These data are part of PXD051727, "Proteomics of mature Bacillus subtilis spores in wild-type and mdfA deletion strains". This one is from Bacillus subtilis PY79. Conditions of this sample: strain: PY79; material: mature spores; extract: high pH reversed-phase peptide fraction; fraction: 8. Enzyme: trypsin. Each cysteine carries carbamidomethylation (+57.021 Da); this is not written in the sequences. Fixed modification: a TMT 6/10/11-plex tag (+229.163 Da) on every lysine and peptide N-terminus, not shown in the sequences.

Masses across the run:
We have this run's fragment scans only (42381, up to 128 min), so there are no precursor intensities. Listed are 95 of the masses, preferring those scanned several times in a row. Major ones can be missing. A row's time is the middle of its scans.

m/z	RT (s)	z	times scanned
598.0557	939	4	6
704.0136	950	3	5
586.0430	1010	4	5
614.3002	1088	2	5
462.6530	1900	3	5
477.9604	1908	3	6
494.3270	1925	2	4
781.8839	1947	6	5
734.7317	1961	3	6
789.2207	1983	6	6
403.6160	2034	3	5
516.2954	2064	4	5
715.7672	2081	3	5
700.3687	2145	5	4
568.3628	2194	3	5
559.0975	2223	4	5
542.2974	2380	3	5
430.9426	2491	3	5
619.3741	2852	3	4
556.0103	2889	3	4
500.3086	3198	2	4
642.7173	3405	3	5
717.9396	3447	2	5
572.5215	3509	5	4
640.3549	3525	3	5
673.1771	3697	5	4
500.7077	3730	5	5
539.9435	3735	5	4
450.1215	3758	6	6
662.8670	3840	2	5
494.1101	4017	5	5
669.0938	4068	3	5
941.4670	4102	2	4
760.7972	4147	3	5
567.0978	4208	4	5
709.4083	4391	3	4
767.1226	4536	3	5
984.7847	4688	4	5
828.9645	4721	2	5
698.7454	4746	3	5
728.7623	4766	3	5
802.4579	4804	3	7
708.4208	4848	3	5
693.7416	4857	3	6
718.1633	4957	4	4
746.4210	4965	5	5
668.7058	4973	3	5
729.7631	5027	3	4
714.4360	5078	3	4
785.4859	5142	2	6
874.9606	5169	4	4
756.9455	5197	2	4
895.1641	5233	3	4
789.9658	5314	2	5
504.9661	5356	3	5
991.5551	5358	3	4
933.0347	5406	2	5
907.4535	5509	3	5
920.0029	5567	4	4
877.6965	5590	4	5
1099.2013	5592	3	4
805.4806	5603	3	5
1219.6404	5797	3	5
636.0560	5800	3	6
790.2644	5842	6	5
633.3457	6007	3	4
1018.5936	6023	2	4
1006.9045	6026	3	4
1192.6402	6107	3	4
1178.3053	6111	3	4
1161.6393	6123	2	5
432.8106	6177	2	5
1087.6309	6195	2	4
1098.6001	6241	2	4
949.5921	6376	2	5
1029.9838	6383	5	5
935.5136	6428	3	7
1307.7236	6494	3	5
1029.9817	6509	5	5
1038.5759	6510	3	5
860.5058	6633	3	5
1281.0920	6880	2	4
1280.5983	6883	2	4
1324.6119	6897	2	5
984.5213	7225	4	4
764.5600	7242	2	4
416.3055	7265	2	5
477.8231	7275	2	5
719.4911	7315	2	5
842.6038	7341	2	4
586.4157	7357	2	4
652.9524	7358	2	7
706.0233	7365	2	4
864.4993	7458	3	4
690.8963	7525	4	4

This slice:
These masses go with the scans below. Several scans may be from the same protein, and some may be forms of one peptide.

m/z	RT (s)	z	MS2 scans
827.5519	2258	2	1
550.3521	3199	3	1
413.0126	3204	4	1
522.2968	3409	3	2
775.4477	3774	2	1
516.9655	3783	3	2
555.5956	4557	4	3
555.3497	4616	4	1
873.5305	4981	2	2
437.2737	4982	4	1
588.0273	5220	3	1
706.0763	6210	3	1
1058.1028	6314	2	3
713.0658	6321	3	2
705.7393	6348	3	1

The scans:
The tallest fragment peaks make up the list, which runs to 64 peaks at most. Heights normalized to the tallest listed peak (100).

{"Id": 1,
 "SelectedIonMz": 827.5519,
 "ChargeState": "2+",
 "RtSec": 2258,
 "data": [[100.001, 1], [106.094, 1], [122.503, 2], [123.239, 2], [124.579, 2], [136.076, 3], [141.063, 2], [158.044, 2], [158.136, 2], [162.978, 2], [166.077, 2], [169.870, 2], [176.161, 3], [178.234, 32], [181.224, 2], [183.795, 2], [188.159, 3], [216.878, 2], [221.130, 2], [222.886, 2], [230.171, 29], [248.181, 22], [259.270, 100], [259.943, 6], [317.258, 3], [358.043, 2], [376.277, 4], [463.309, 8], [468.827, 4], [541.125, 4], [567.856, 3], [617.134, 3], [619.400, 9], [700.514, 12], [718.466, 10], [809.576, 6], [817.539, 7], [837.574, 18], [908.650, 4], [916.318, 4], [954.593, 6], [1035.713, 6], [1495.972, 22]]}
Possible sequences: {"IKHVVGVSK": "secure, 99%"}
Annotated peaks: 376.277 (y1) | 463.309 (y2) | 619.400 (y4) | 718.466 (y5) | 817.539 (y6) | 954.593 (y7) | 700.514 (b2) | 837.574 (b3) | 468.827 (b4^2) | 1035.713 (b5) | 809.576 (a3) | 230.171 (cleaved tag)

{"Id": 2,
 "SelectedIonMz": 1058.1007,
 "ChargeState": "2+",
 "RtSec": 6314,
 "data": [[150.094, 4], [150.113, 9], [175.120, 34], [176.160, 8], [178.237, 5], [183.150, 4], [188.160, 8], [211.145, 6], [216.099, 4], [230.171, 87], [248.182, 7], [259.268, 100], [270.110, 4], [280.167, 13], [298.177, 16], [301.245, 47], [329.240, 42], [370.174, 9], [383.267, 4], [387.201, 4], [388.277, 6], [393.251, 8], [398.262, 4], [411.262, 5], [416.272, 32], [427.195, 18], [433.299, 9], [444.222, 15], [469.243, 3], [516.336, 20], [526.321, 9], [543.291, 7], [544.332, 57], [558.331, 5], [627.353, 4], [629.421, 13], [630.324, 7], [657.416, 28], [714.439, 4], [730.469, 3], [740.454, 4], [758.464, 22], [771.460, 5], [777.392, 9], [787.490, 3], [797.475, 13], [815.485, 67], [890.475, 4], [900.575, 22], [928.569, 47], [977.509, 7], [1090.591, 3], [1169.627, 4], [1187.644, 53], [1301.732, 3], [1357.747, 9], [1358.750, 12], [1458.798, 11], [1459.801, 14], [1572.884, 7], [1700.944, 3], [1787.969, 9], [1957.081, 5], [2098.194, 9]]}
Possible sequences: {"VSQLTGIPLSIFSVGPDR": "secure, 99%"}
Annotated peaks: 175.120 (y1) | 387.201 (y3) | 444.222 (y4) | 543.291 (y5) | 630.324 (y6) | 777.392 (y7) | 890.475 (y8) | 977.509 (y9) | 1090.591 (y10) | 1187.644 (y11) | 1357.747 (y13) | 1458.798 (y14) | 329.240 (b1) | 416.272 (b2) | 544.332 (b3) | 657.416 (b4) | 758.464 (b5) | 815.485 (b6) | 928.569 (b7) | 370.174 (y3-NH3) | 427.195 (y4-NH3) | 1169.627 (y11-H2O) | 398.262 (b2-H2O) | 526.321 (b3-H2O) | 740.454 (b5-H2O) | 797.475 (b6-H2O) | 301.245 (a1) | 388.277 (a2) | 516.336 (a3) | 629.421 (a4) | 730.469 (a5) | 787.490 (a6) | 900.575 (a7) | 183.150 (internal-IP-CO) | 211.145 (internal-IP) | 216.099 (internal-SQ) | 270.110 (internal-GPD) | 280.167 (internal-PLS-H2O) | 298.177 (internal-PLS) | 411.262 (internal-IPLS) | 558.331 (internal-PLSIF) | 230.171 (cleaved tag) | 1358.750 (y13 iso1) | 1459.801 (y14 iso1)

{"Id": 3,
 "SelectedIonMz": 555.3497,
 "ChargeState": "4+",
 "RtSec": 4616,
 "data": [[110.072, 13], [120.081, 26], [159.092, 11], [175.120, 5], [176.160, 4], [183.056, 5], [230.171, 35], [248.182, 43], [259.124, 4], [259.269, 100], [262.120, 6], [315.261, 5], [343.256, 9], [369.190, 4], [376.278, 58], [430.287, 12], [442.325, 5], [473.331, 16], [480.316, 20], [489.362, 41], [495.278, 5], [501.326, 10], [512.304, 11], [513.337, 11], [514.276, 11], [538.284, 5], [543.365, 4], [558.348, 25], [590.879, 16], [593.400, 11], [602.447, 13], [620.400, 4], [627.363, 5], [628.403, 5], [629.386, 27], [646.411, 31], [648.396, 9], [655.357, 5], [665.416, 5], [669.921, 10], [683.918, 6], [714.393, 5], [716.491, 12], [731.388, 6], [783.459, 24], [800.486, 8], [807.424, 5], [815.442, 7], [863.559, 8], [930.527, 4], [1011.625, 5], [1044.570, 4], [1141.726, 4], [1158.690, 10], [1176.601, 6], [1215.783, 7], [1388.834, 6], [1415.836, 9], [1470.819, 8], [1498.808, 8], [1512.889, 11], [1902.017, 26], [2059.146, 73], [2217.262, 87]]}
Possible sequences: {"LHLIPSGIFYKDK": "probable, 90%"}
Annotated peaks: 376.278 (y1) | 1011.625 (y4) | 1158.690 (y5) | 1415.836 (y8) | 1512.889 (y9) | 343.256 (b1) | 480.316 (b2) | 593.400 (b3) | 315.261 (a1) | 110.072 (immonium H) | 120.081 (immonium F) | 230.171 (cleaved tag)

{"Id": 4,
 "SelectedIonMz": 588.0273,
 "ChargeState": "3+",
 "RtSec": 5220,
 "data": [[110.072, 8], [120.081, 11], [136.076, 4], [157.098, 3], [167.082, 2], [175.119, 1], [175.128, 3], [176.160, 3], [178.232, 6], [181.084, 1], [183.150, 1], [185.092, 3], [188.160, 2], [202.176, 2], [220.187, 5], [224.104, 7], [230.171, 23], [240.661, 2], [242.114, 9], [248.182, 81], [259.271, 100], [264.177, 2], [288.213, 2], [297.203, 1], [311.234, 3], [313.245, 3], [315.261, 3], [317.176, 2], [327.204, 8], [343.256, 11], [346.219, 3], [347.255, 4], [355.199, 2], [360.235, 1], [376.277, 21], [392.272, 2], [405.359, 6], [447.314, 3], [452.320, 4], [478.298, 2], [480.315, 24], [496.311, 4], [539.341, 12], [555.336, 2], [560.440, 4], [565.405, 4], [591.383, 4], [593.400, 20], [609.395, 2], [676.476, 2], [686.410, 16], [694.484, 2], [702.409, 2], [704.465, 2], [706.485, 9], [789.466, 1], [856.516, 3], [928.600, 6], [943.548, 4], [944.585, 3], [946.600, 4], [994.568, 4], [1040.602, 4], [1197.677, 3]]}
Possible sequences: no reliable match

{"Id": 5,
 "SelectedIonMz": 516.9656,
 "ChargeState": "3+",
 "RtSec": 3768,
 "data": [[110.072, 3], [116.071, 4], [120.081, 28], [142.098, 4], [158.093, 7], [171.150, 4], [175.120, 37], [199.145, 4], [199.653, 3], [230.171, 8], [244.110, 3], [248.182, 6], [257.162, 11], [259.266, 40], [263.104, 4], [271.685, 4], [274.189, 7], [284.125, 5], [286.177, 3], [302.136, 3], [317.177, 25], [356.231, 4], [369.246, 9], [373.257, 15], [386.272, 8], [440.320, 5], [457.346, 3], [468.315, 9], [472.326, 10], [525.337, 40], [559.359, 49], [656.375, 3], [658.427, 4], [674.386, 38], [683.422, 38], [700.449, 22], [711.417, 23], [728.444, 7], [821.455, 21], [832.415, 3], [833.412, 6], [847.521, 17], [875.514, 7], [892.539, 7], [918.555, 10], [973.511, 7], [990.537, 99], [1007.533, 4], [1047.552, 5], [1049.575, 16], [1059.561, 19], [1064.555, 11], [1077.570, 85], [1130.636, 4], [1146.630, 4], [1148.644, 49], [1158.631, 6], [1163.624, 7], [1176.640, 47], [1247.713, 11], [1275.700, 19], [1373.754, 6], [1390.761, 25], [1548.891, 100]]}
Possible sequences: {"RVGWFDSVVVR": "secure, 99%"}
Annotated peaks: 175.120 (y1) | 274.189 (y2) | 373.257 (y3) | 472.326 (y4) | 559.359 (y5) | 674.386 (y6) | 821.455 (y7) | 1007.533 (y8) | 1064.555 (y9) | 1163.624 (y10) | 386.272 (b1) | 271.685 (b3^2) | 728.444 (b4) | 875.514 (b5) | 990.537 (b6) | 1077.570 (b7) | 1176.640 (b8) | 1275.700 (b9) | 158.093 (y1-NH3) | 257.162 (y2-NH3) | 356.231 (y3-NH3) | 656.375 (y6-H2O) | 468.315 (b2-NH3) | 525.337 (b3-NH3) | 711.417 (b4-NH3) | 973.511 (b6-NH3) | 1059.561 (b7-H2O) | 1158.631 (b8-H2O) | 457.346 (a2) | 700.449 (a4) | 847.521 (a5) | 1049.575 (a7) | 1148.644 (a8) | 1247.713 (a9) | 1548.891 (precursor) | 171.150 (internal-VV-CO) | 199.145 (internal-VV) | 244.110 (internal-GW) | 263.104 (internal-FD) | 284.125 (internal-DSV-H2O) | 286.177 (internal-SVV) | 302.136 (internal-DSV) | 120.081 (immonium F) | 230.171 (cleaved tag)

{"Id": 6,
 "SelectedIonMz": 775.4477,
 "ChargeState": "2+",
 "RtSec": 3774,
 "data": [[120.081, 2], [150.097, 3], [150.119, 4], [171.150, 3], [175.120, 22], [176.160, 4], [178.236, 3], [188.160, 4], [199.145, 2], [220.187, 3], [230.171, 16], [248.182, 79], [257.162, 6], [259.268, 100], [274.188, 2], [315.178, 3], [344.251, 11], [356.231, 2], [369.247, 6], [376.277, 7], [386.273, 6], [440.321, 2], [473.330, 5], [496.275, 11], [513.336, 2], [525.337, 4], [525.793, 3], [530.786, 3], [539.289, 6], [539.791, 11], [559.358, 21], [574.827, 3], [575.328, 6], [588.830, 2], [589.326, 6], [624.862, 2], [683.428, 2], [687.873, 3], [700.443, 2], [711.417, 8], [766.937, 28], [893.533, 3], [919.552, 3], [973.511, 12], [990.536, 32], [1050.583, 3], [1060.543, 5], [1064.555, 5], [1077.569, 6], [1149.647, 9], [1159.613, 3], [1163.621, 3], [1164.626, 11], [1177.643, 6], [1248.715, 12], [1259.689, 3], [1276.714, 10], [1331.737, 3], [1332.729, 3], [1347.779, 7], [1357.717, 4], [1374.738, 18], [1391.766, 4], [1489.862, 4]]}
Possible sequences: {"RVGWFDSVVVR picked at isotope +1": "secure, 99%"}
Annotated peaks: 175.120 (y1) | 274.188 (y2) | 559.358 (y5) | 1064.555 (y9) | 1163.621 (y10) | 386.273 (b1) | 990.536 (b6) | 1077.569 (b7) | 539.289 (b7^2) | 257.162 (y2-NH3) | 356.231 (y3-NH3) | 525.337 (b3-NH3) | 711.417 (b4-NH3) | 973.511 (b6-NH3) | 1060.543 (b7-NH3) | 1159.613 (b8-NH3) | 120.081 (immonium F) | 230.171 (cleaved tag) | 539.791 (b7^2 iso1) | 1164.626 (y10 iso1)

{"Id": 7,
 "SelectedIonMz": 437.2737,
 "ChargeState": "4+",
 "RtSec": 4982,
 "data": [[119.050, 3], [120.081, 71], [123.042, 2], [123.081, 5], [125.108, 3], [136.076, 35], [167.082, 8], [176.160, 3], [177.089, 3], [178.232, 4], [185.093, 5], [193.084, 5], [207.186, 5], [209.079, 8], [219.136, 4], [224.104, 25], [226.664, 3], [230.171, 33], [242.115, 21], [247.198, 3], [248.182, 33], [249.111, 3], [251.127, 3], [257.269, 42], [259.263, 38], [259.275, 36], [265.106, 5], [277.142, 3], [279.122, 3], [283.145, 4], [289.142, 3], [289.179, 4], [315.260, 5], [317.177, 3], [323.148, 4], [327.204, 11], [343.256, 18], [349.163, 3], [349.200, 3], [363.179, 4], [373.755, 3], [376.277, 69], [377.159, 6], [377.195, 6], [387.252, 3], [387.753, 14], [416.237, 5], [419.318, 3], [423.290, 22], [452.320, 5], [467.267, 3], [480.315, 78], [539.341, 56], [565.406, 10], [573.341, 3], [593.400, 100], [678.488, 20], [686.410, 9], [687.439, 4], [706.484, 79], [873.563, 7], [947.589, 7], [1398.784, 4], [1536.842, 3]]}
Against scan 3, the neutral mass is about 472.30 Da lighter. Shared peaks include that scan's b1, b2, b3 and y1.
Possible sequences: {"LHLIPSGIFYK": "secure, 99%"}
Annotated peaks: 376.277 (y1) | 539.341 (y2) | 686.410 (y3) | 289.179 (y8^4) | 343.256 (b1) | 480.315 (b2) | 593.400 (b3) | 706.484 (b4) | 947.589 (b7) | 315.260 (a1) | 452.320 (a2) | 565.406 (a3) | 678.488 (a4) | 167.082 (internal-PS-H2O) | 185.093 (internal-PS) | 224.104 (internal-PSG-H2O) | 242.115 (internal-PSG) | 120.081 (immonium F) | 136.076 (immonium Y) | 230.171 (cleaved tag)

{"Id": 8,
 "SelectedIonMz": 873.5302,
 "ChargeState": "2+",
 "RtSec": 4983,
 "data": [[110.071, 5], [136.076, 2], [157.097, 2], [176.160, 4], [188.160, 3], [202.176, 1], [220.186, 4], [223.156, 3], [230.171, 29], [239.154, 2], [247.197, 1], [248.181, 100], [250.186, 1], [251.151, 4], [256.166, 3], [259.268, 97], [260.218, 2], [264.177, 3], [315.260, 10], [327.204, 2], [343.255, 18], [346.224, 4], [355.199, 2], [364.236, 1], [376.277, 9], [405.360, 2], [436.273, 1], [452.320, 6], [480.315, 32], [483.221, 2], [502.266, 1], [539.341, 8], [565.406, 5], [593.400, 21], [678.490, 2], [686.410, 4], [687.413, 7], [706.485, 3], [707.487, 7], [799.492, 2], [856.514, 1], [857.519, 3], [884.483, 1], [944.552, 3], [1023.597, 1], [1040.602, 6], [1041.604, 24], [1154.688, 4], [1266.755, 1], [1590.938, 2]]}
Same neutral mass as scan 7, in a different charge state and at about the same time. The peaks in common include that scan's b1, b2, b3, b4, y1, y2 and y3.
Possible sequences: {"LHLIPSGIFYK": "probable, 90%"}
Annotated peaks: 376.277 (y1) | 539.341 (y2) | 686.410 (y3) | 799.492 (y4) | 856.514 (y5) | 1040.602 (y7) | 343.255 (b1) | 480.315 (b2) | 593.400 (b3) | 706.485 (b4) | 315.260 (a1) | 452.320 (a2) | 565.406 (a3) | 678.490 (a4) | 355.199 (internal-IPSG) | 364.236 (internal-HLI) | 502.266 (internal-PSGIF) | 110.071 (immonium H) | 136.076 (immonium Y) | 230.171 (cleaved tag)

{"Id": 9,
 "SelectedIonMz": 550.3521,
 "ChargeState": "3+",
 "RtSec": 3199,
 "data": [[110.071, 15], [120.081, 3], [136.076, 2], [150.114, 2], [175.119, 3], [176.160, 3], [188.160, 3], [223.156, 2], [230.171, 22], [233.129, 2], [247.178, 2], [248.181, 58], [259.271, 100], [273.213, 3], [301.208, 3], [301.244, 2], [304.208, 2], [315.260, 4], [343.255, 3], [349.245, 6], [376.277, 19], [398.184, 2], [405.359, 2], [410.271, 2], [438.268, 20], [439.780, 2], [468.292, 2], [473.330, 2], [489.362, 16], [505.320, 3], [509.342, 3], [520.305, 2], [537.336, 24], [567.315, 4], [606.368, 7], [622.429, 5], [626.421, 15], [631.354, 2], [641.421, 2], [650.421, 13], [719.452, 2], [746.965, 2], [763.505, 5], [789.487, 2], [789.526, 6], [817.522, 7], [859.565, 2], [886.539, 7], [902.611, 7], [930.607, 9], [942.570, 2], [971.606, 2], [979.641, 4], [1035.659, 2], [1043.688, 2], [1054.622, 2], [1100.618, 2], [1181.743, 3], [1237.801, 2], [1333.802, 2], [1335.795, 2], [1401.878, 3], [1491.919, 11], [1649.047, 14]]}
Possible sequences: {"AHVILPYHLK": "probable, 90%"}
Annotated peaks: 376.277 (y1) | 489.362 (y2) | 626.421 (y3) | 789.487 (y4) | 886.539 (y5) | 301.208 (b1) | 438.268 (b2) | 537.336 (b3) | 650.421 (b4) | 763.505 (b5) | 273.213 (a1) | 410.271 (a2) | 509.342 (a3) | 622.429 (a4) | 1649.047 (precursor) | 398.184 (internal-PYH) | 110.071 (immonium H) | 136.076 (immonium Y) | 230.171 (cleaved tag)

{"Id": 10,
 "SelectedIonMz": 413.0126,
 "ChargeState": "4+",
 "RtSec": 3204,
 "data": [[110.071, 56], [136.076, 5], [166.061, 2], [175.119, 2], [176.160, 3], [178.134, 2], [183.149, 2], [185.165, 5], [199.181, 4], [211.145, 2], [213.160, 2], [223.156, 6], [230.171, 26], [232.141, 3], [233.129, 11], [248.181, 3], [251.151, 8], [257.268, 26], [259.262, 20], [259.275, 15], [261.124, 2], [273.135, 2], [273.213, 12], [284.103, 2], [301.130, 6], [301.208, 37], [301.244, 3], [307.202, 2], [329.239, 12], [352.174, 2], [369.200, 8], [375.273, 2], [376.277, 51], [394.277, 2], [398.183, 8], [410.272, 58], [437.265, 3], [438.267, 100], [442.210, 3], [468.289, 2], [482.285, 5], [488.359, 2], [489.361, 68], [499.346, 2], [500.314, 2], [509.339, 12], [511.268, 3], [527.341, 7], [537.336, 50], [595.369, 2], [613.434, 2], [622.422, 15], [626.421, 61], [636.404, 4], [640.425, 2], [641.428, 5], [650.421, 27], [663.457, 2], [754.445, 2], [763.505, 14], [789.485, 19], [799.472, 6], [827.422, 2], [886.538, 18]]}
The same neutral mass as scan 9, at another charge and at about the same time. Shared peaks include that scan's b3, b4, b5, y1, y2, y3, y4 and y5.
Possible sequences: {"AHVILPYHLK": "secure, 99%"}
Annotated peaks: 376.277 (y1) | 489.361 (y2) | 626.421 (y3) | 789.485 (y4) | 886.538 (y5) | 500.314 (y6^2) | 301.208 (b1) | 438.267 (b2) | 537.336 (b3) | 650.421 (b4) | 763.505 (b5) | 273.213 (a1) | 410.272 (a2) | 509.339 (a3) | 622.422 (a4) | 183.149 (internal-LP-CO) | 185.165 (internal-VI-CO) | 211.145 (internal-LP) | 213.160 (internal-VI) | 223.156 (internal-HL-CO) | 233.129 (internal-PY-CO) | 251.151 (internal-HL) | 261.124 (internal-PY) | 273.135 (internal-YH-CO) | 301.130 (internal-YH) | 398.183 (internal-PYH) | 511.268 (internal-LPYH) | 110.071 (immonium H) | 136.076 (immonium Y) | 230.171 (cleaved tag)
Likely also present: VPTLILHGR, 3+, precursor 412.27. Ions: 175.119 (y1) | 232.141 (y2) | 369.200 (y3) | 482.285 (y4) | 527.341 (b3) | 595.369 (y5) | 640.425 (b4)

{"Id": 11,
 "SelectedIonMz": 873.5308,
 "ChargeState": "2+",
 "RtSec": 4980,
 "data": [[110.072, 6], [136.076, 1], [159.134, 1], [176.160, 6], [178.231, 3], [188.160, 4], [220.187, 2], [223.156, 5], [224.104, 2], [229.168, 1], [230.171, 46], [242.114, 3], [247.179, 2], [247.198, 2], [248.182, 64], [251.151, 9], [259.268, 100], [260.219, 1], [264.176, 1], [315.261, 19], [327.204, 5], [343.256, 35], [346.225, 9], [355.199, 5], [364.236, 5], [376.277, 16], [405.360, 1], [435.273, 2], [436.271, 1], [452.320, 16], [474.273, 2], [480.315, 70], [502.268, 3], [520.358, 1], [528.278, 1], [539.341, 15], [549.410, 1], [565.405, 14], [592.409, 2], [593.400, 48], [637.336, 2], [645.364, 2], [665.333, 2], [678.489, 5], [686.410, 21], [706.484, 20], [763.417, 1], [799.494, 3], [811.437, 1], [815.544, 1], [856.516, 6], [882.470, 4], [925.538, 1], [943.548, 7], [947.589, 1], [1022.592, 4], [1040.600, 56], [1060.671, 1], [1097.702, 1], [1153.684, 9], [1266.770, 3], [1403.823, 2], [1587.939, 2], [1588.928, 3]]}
Same precursor as scan 8 and at about the same time. Shared peaks include that scan's b3, b4, y1, y2, y3, y4, y5 and y7.
Possible sequences: {"LHLIPSGIFYK": "probable, 90%"}
Annotated peaks: 376.277 (y1) | 539.341 (y2) | 686.410 (y3) | 799.494 (y4) | 856.516 (y5) | 943.548 (y6) | 1040.600 (y7) | 1153.684 (y8) | 1266.770 (y9) | 1403.823 (y10) | 343.256 (b1) | 480.315 (b2) | 593.400 (b3) | 706.484 (b4) | 947.589 (b7) | 1060.671 (b8) | 925.538 (y6-H2O) | 1022.592 (y7-H2O) | 315.261 (a1) | 452.320 (a2) | 565.405 (a3) | 678.489 (a4) | 223.156 (internal-HL-CO) | 224.104 (internal-PSG-H2O) | 242.114 (internal-PSG) | 251.151 (internal-HL) | 355.199 (internal-IPSG) | 364.236 (internal-HLI) | 502.268 (internal-PSGIF) | 665.333 (internal-PSGIFY) | 110.072 (immonium H) | 136.076 (immonium Y) | 230.171 (cleaved tag)

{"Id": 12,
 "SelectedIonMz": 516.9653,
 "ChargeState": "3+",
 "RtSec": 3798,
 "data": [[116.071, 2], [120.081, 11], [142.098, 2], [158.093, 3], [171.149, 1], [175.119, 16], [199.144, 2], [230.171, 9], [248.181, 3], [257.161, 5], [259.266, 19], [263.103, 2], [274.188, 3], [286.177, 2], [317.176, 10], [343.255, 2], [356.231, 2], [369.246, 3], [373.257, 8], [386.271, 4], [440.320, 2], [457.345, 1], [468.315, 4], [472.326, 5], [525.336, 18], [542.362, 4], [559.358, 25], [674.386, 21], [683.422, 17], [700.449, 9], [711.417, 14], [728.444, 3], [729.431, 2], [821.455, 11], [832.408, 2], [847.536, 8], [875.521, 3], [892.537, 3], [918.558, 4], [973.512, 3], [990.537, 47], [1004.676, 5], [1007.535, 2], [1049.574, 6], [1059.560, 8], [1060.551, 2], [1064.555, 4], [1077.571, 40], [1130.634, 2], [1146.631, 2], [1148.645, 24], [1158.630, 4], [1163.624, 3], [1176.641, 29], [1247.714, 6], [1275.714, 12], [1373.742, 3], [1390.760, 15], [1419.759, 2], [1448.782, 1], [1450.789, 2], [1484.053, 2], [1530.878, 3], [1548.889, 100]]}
Same precursor as scan 5. Recurring here: that scan's y3, y4, y5, y6, y7, y8, y9 and y10.
Possible sequences: {"RVGWFDSVVVR": "secure, 99%"}
Annotated peaks: 175.119 (y1) | 274.188 (y2) | 373.257 (y3) | 472.326 (y4) | 559.358 (y5) | 674.386 (y6) | 821.455 (y7) | 1007.535 (y8) | 1064.555 (y9) | 1163.624 (y10) | 386.271 (b1) | 542.362 (b3) | 728.444 (b4) | 990.537 (b6) | 1077.571 (b7) | 1176.641 (b8) | 1275.714 (b9) | 158.093 (y1-NH3) | 257.161 (y2-NH3) | 356.231 (y3-NH3) | 468.315 (b2-NH3) | 525.336 (b3-NH3) | 711.417 (b4-NH3) | 973.512 (b6-NH3) | 1059.560 (b7-H2O) | 1060.551 (b7-NH3) | 1158.630 (b8-H2O) | 457.345 (a2) | 700.449 (a4) | 1049.574 (a7) | 1148.645 (a8) | 1247.714 (a9) | 1548.889 (precursor) | 171.149 (internal-VV-CO) | 199.144 (internal-VV) | 263.103 (internal-FD) | 286.177 (internal-SVV) | 120.081 (immonium F) | 230.171 (cleaved tag)

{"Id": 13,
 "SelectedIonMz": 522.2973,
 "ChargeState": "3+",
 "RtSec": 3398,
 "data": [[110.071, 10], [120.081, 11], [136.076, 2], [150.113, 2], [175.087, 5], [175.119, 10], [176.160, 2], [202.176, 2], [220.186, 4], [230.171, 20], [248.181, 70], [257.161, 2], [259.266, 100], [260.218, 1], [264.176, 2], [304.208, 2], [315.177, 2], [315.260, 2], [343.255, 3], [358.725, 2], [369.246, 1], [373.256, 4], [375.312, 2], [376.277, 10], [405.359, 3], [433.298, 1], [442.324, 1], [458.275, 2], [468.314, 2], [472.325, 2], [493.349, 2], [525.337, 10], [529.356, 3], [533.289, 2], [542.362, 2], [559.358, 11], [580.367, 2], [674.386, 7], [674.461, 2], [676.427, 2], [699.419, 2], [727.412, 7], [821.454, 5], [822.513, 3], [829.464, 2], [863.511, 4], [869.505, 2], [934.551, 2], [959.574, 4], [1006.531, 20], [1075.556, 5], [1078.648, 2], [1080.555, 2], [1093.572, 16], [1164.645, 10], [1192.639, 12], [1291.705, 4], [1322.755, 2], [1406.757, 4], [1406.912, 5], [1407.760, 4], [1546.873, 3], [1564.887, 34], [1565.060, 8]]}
Compared with scan 5, this peptide measures about 16.00 Da heavier. The peaks in common include scan 5's y1, y3, y4, y5, y6 and y7. Moved by the same mass: that scan's b6 to 1006.531, b7 to 1093.572, b8 to 1192.639, b9 to 1291.705, y9 to 1080.555.
Possible sequences: {"RVGW(+15.99)FDSVVVR": "probable, 90%"}
Annotated peaks: 175.119 (y1) | 373.256 (y3) | 472.325 (y4) | 559.358 (y5) | 674.386 (y6) | 821.454 (y7) | 1080.555 (y9) | 542.362 (b3) | 1006.531 (b6) | 1093.572 (b7) | 1192.639 (b8) | 1291.705 (b9) | 257.161 (y2-NH3) | 468.314 (b2-NH3) | 525.337 (b3-NH3) | 727.412 (b4-NH3) | 1075.556 (b7-H2O) | 1164.645 (a8) | 1564.887 (precursor) | 120.081 (immonium F) | 230.171 (cleaved tag)

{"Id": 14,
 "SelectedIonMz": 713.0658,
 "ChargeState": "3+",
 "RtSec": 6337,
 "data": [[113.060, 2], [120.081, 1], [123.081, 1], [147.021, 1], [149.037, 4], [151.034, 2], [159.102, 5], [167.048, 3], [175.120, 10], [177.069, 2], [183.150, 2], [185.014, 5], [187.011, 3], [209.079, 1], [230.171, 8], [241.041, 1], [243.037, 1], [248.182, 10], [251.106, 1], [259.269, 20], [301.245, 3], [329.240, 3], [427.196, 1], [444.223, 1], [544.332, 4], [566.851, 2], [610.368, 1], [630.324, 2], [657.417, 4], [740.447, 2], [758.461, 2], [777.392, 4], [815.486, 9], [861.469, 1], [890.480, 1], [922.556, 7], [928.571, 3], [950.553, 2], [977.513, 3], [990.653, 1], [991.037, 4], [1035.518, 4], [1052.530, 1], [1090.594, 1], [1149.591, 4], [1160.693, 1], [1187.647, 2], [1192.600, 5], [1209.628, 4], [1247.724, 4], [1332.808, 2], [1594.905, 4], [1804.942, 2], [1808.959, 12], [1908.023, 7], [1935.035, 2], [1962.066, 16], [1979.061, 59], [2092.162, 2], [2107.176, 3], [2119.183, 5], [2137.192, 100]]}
Possible sequences: unknown

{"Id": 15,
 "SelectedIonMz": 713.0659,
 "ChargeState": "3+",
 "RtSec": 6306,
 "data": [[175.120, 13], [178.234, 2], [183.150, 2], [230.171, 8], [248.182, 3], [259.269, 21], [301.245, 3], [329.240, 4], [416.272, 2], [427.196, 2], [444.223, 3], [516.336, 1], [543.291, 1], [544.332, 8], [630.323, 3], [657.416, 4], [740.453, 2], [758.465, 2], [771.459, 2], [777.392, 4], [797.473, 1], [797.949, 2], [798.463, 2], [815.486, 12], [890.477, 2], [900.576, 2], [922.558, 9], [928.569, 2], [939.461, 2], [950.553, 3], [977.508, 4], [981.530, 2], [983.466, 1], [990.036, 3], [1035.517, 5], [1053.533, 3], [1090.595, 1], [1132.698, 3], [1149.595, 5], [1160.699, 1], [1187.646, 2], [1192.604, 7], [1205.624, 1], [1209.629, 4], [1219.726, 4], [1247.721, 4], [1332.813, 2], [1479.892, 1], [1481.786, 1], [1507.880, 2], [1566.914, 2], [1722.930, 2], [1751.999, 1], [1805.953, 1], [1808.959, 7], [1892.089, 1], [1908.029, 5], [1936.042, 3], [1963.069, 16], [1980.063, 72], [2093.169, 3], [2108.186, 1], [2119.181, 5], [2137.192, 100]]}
Possible sequences: unknown

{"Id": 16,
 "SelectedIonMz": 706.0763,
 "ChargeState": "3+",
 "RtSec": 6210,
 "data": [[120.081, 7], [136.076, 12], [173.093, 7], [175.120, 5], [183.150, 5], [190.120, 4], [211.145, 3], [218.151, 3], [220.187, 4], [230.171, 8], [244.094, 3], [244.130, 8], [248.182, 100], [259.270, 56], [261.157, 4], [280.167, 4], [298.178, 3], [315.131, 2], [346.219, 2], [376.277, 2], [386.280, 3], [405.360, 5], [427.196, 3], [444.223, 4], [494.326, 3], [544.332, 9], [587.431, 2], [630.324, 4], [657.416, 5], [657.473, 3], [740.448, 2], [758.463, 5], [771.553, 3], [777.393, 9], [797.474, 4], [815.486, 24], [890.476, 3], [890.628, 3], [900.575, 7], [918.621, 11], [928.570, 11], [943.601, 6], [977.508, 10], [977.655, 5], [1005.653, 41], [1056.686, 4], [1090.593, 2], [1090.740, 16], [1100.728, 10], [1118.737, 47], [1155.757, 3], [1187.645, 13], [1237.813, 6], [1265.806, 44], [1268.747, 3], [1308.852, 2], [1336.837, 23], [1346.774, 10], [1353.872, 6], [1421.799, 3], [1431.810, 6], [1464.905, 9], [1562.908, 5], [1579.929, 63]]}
Possible sequences: {"VSQLTGIPLSIFSVGPDR picked at isotope +1": "secure, 99%"}
Annotated peaks: 175.120 (y1) | 444.223 (y4) | 630.324 (y6) | 777.393 (y7) | 890.476 (y8) | 977.508 (y9) | 1090.593 (y10) | 1187.645 (y11) | 544.332 (b3) | 657.416 (b4) | 758.463 (b5) | 815.486 (b6) | 928.570 (b7) | 427.196 (y4-NH3) | 740.448 (b5-H2O) | 797.474 (b6-H2O) | 900.575 (a7) | 120.081 (immonium F) | 230.171 (cleaved tag)

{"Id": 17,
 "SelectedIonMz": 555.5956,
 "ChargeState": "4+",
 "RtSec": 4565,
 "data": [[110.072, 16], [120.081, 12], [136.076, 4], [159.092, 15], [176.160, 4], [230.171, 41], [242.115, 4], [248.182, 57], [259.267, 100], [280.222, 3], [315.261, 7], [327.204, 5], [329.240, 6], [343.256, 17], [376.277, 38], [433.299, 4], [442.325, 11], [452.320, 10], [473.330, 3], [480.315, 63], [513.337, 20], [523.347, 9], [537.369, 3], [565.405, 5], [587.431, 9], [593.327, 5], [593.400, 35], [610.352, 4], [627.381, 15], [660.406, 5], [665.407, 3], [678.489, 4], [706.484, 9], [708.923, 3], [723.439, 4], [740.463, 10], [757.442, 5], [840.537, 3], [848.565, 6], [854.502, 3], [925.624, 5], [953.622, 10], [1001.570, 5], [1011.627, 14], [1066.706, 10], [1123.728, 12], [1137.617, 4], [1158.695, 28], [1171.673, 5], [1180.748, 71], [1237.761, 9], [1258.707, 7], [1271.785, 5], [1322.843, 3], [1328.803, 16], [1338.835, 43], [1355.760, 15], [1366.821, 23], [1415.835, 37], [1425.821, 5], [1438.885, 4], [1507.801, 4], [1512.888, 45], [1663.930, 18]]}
Possible sequences: {"LHLIPSGIFYKDK picked at isotope +1": "secure, 99%"}
Annotated peaks: 376.277 (y1) | 848.565 (y3) | 1011.627 (y4) | 1158.695 (y5) | 1271.785 (y6) | 1328.803 (y7) | 1415.835 (y8) | 1512.888 (y9) | 343.256 (b1) | 480.315 (b2) | 593.400 (b3) | 706.484 (b4) | 315.261 (a1) | 452.320 (a2) | 565.405 (a3) | 678.489 (a4) | 242.115 (internal-PSG) | 110.072 (immonium H) | 120.081 (immonium F) | 136.076 (immonium Y) | 230.171 (cleaved tag)

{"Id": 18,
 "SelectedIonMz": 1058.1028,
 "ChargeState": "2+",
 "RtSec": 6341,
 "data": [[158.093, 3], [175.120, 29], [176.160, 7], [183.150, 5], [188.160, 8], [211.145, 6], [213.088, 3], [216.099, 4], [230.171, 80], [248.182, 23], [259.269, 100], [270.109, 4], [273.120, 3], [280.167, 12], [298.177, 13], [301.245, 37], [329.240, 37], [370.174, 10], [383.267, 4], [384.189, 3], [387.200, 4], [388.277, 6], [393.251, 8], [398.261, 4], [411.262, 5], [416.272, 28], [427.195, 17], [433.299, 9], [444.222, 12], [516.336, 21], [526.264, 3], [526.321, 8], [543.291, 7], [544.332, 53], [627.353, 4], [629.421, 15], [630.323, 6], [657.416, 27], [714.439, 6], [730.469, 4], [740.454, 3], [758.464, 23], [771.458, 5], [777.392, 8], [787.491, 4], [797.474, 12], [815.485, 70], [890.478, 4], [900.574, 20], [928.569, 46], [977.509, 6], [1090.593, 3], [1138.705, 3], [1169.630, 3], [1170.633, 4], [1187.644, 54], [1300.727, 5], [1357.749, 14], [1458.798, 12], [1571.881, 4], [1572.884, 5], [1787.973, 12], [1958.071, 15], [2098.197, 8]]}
The same precursor as scan 2 and at about the same time. Shared peaks include that scan's y6, y7, y8, y9, y10, y11, y13 and y14.
Possible sequences: {"VSQLTGIPLSIFSVGPDR": "secure, 99%"}
Annotated peaks: 175.120 (y1) | 387.200 (y3) | 444.222 (y4) | 543.291 (y5) | 630.323 (y6) | 777.392 (y7) | 890.478 (y8) | 977.509 (y9) | 1090.593 (y10) | 1187.644 (y11) | 1300.727 (y12) | 1357.749 (y13) | 1458.798 (y14) | 1571.881 (y15) | 329.240 (b1) | 416.272 (b2) | 544.332 (b3) | 657.416 (b4) | 758.464 (b5) | 815.485 (b6) | 928.569 (b7) | 1138.705 (b9) | 158.093 (y1-NH3) | 273.120 (y2-NH3) | 370.174 (y3-NH3) | 427.195 (y4-NH3) | 526.264 (y5-NH3) | 1169.630 (y11-H2O) | 398.261 (b2-H2O) | 526.321 (b3-H2O) | 740.454 (b5-H2O) | 797.474 (b6-H2O) | 301.245 (a1) | 388.277 (a2) | 516.336 (a3) | 629.421 (a4) | 730.469 (a5) | 787.491 (a6) | 900.574 (a7) | 183.150 (internal-IP-CO) | 211.145 (internal-IP) | 213.088 (internal-PD) | 216.099 (internal-SQ) | 270.109 (internal-GPD) | 280.167 (internal-PLS-H2O) | 298.177 (internal-PLS) | 411.262 (internal-IPLS) | 230.171 (cleaved tag) | 1170.633 (y11-H2O iso1) | 1572.884 (y15 iso1)

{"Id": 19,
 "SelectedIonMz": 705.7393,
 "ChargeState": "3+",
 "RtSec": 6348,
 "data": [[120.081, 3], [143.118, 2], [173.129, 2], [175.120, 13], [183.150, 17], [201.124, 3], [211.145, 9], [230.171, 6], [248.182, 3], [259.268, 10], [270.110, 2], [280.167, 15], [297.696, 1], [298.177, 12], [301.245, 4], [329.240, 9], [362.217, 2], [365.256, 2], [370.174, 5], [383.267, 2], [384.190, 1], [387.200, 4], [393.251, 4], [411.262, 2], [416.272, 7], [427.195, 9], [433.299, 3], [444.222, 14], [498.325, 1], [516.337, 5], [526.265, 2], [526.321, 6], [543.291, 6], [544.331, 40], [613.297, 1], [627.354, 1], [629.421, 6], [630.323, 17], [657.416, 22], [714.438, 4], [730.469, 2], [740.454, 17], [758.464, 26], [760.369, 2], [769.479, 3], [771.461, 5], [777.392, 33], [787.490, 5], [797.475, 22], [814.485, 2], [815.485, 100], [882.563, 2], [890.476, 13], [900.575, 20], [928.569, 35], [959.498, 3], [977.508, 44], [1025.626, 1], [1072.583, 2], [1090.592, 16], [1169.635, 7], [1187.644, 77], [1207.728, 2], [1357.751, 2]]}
Same neutral mass as scan 18, in a different charge state and at about the same time. The peaks in common include scan 18's y5, y6, y7, y8, y9, y10, y11 and y13.
Possible sequences: {"VSQLTGIPLSIFSVGPDR": "secure, 99%"}
Annotated peaks: 175.120 (y1) | 387.200 (y3) | 444.222 (y4) | 543.291 (y5) | 630.323 (y6) | 777.392 (y7) | 890.476 (y8) | 977.508 (y9) | 1090.592 (y10) | 1187.644 (y11) | 1357.751 (y13) | 329.240 (b1) | 416.272 (b2) | 544.331 (b3) | 657.416 (b4) | 758.464 (b5) | 815.485 (b6) | 928.569 (b7) | 1025.626 (b8) | 370.174 (y3-NH3) | 427.195 (y4-NH3) | 526.265 (y5-NH3) | 613.297 (y6-NH3) | 760.369 (y7-NH3) | 959.498 (y9-H2O) | 1072.583 (y10-H2O) | 1169.635 (y11-H2O) | 526.321 (b3-H2O) | 740.454 (b5-H2O) | 797.475 (b6-H2O) | 1207.728 (b10-H2O) | 301.245 (a1) | 516.337 (a3) | 629.421 (a4) | 730.469 (a5) | 787.490 (a6) | 900.575 (a7) | 173.129 (internal-LS-CO) | 183.150 (internal-IP-CO) | 201.124 (internal-LS) | 211.145 (internal-IP) | 270.110 (internal-GPD) | 280.167 (internal-PLS-H2O) | 298.177 (internal-PLS) | 411.262 (internal-IPLS) | 120.081 (immonium F) | 230.171 (cleaved tag)

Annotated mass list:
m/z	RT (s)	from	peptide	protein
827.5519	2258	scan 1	IKHVVGVSK	purA
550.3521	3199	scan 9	AHVILPYHLK	purA
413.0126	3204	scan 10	AHVILPYHLK	purA
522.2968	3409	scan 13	RVGW(+15.99)FDSVVVR	purA
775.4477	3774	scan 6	RVGWFDSVVVR picked at isotope +1	purA
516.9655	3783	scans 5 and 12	RVGWFDSVVVR	purA
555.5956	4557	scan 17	LHLIPSGIFYKDK picked at isotope +1	purA
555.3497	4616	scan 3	LHLIPSGIFYKDK	purA
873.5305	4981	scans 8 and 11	LHLIPSGIFYK	purA
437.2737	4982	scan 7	LHLIPSGIFYK	purA
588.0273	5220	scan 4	unlabelled	-
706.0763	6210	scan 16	VSQLTGIPLSIFSVGPDR picked at isotope +1	purA
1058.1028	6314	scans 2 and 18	VSQLTGIPLSIFSVGPDR	purA
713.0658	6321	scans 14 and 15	unlabelled	-
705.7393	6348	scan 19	VSQLTGIPLSIFSVGPDR	purA

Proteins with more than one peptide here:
- Scans 1, 2, 3, 5, 6, 7, 8, 9, 10, 11, 12, 13, 16, 17, 18 and 19: 6 peptides of Adenylosuccinate synthetase (purA, P29726). These scans cover residues 52-64, 102-111, 258-266, 305-315 and 400-417 of its 430 residues.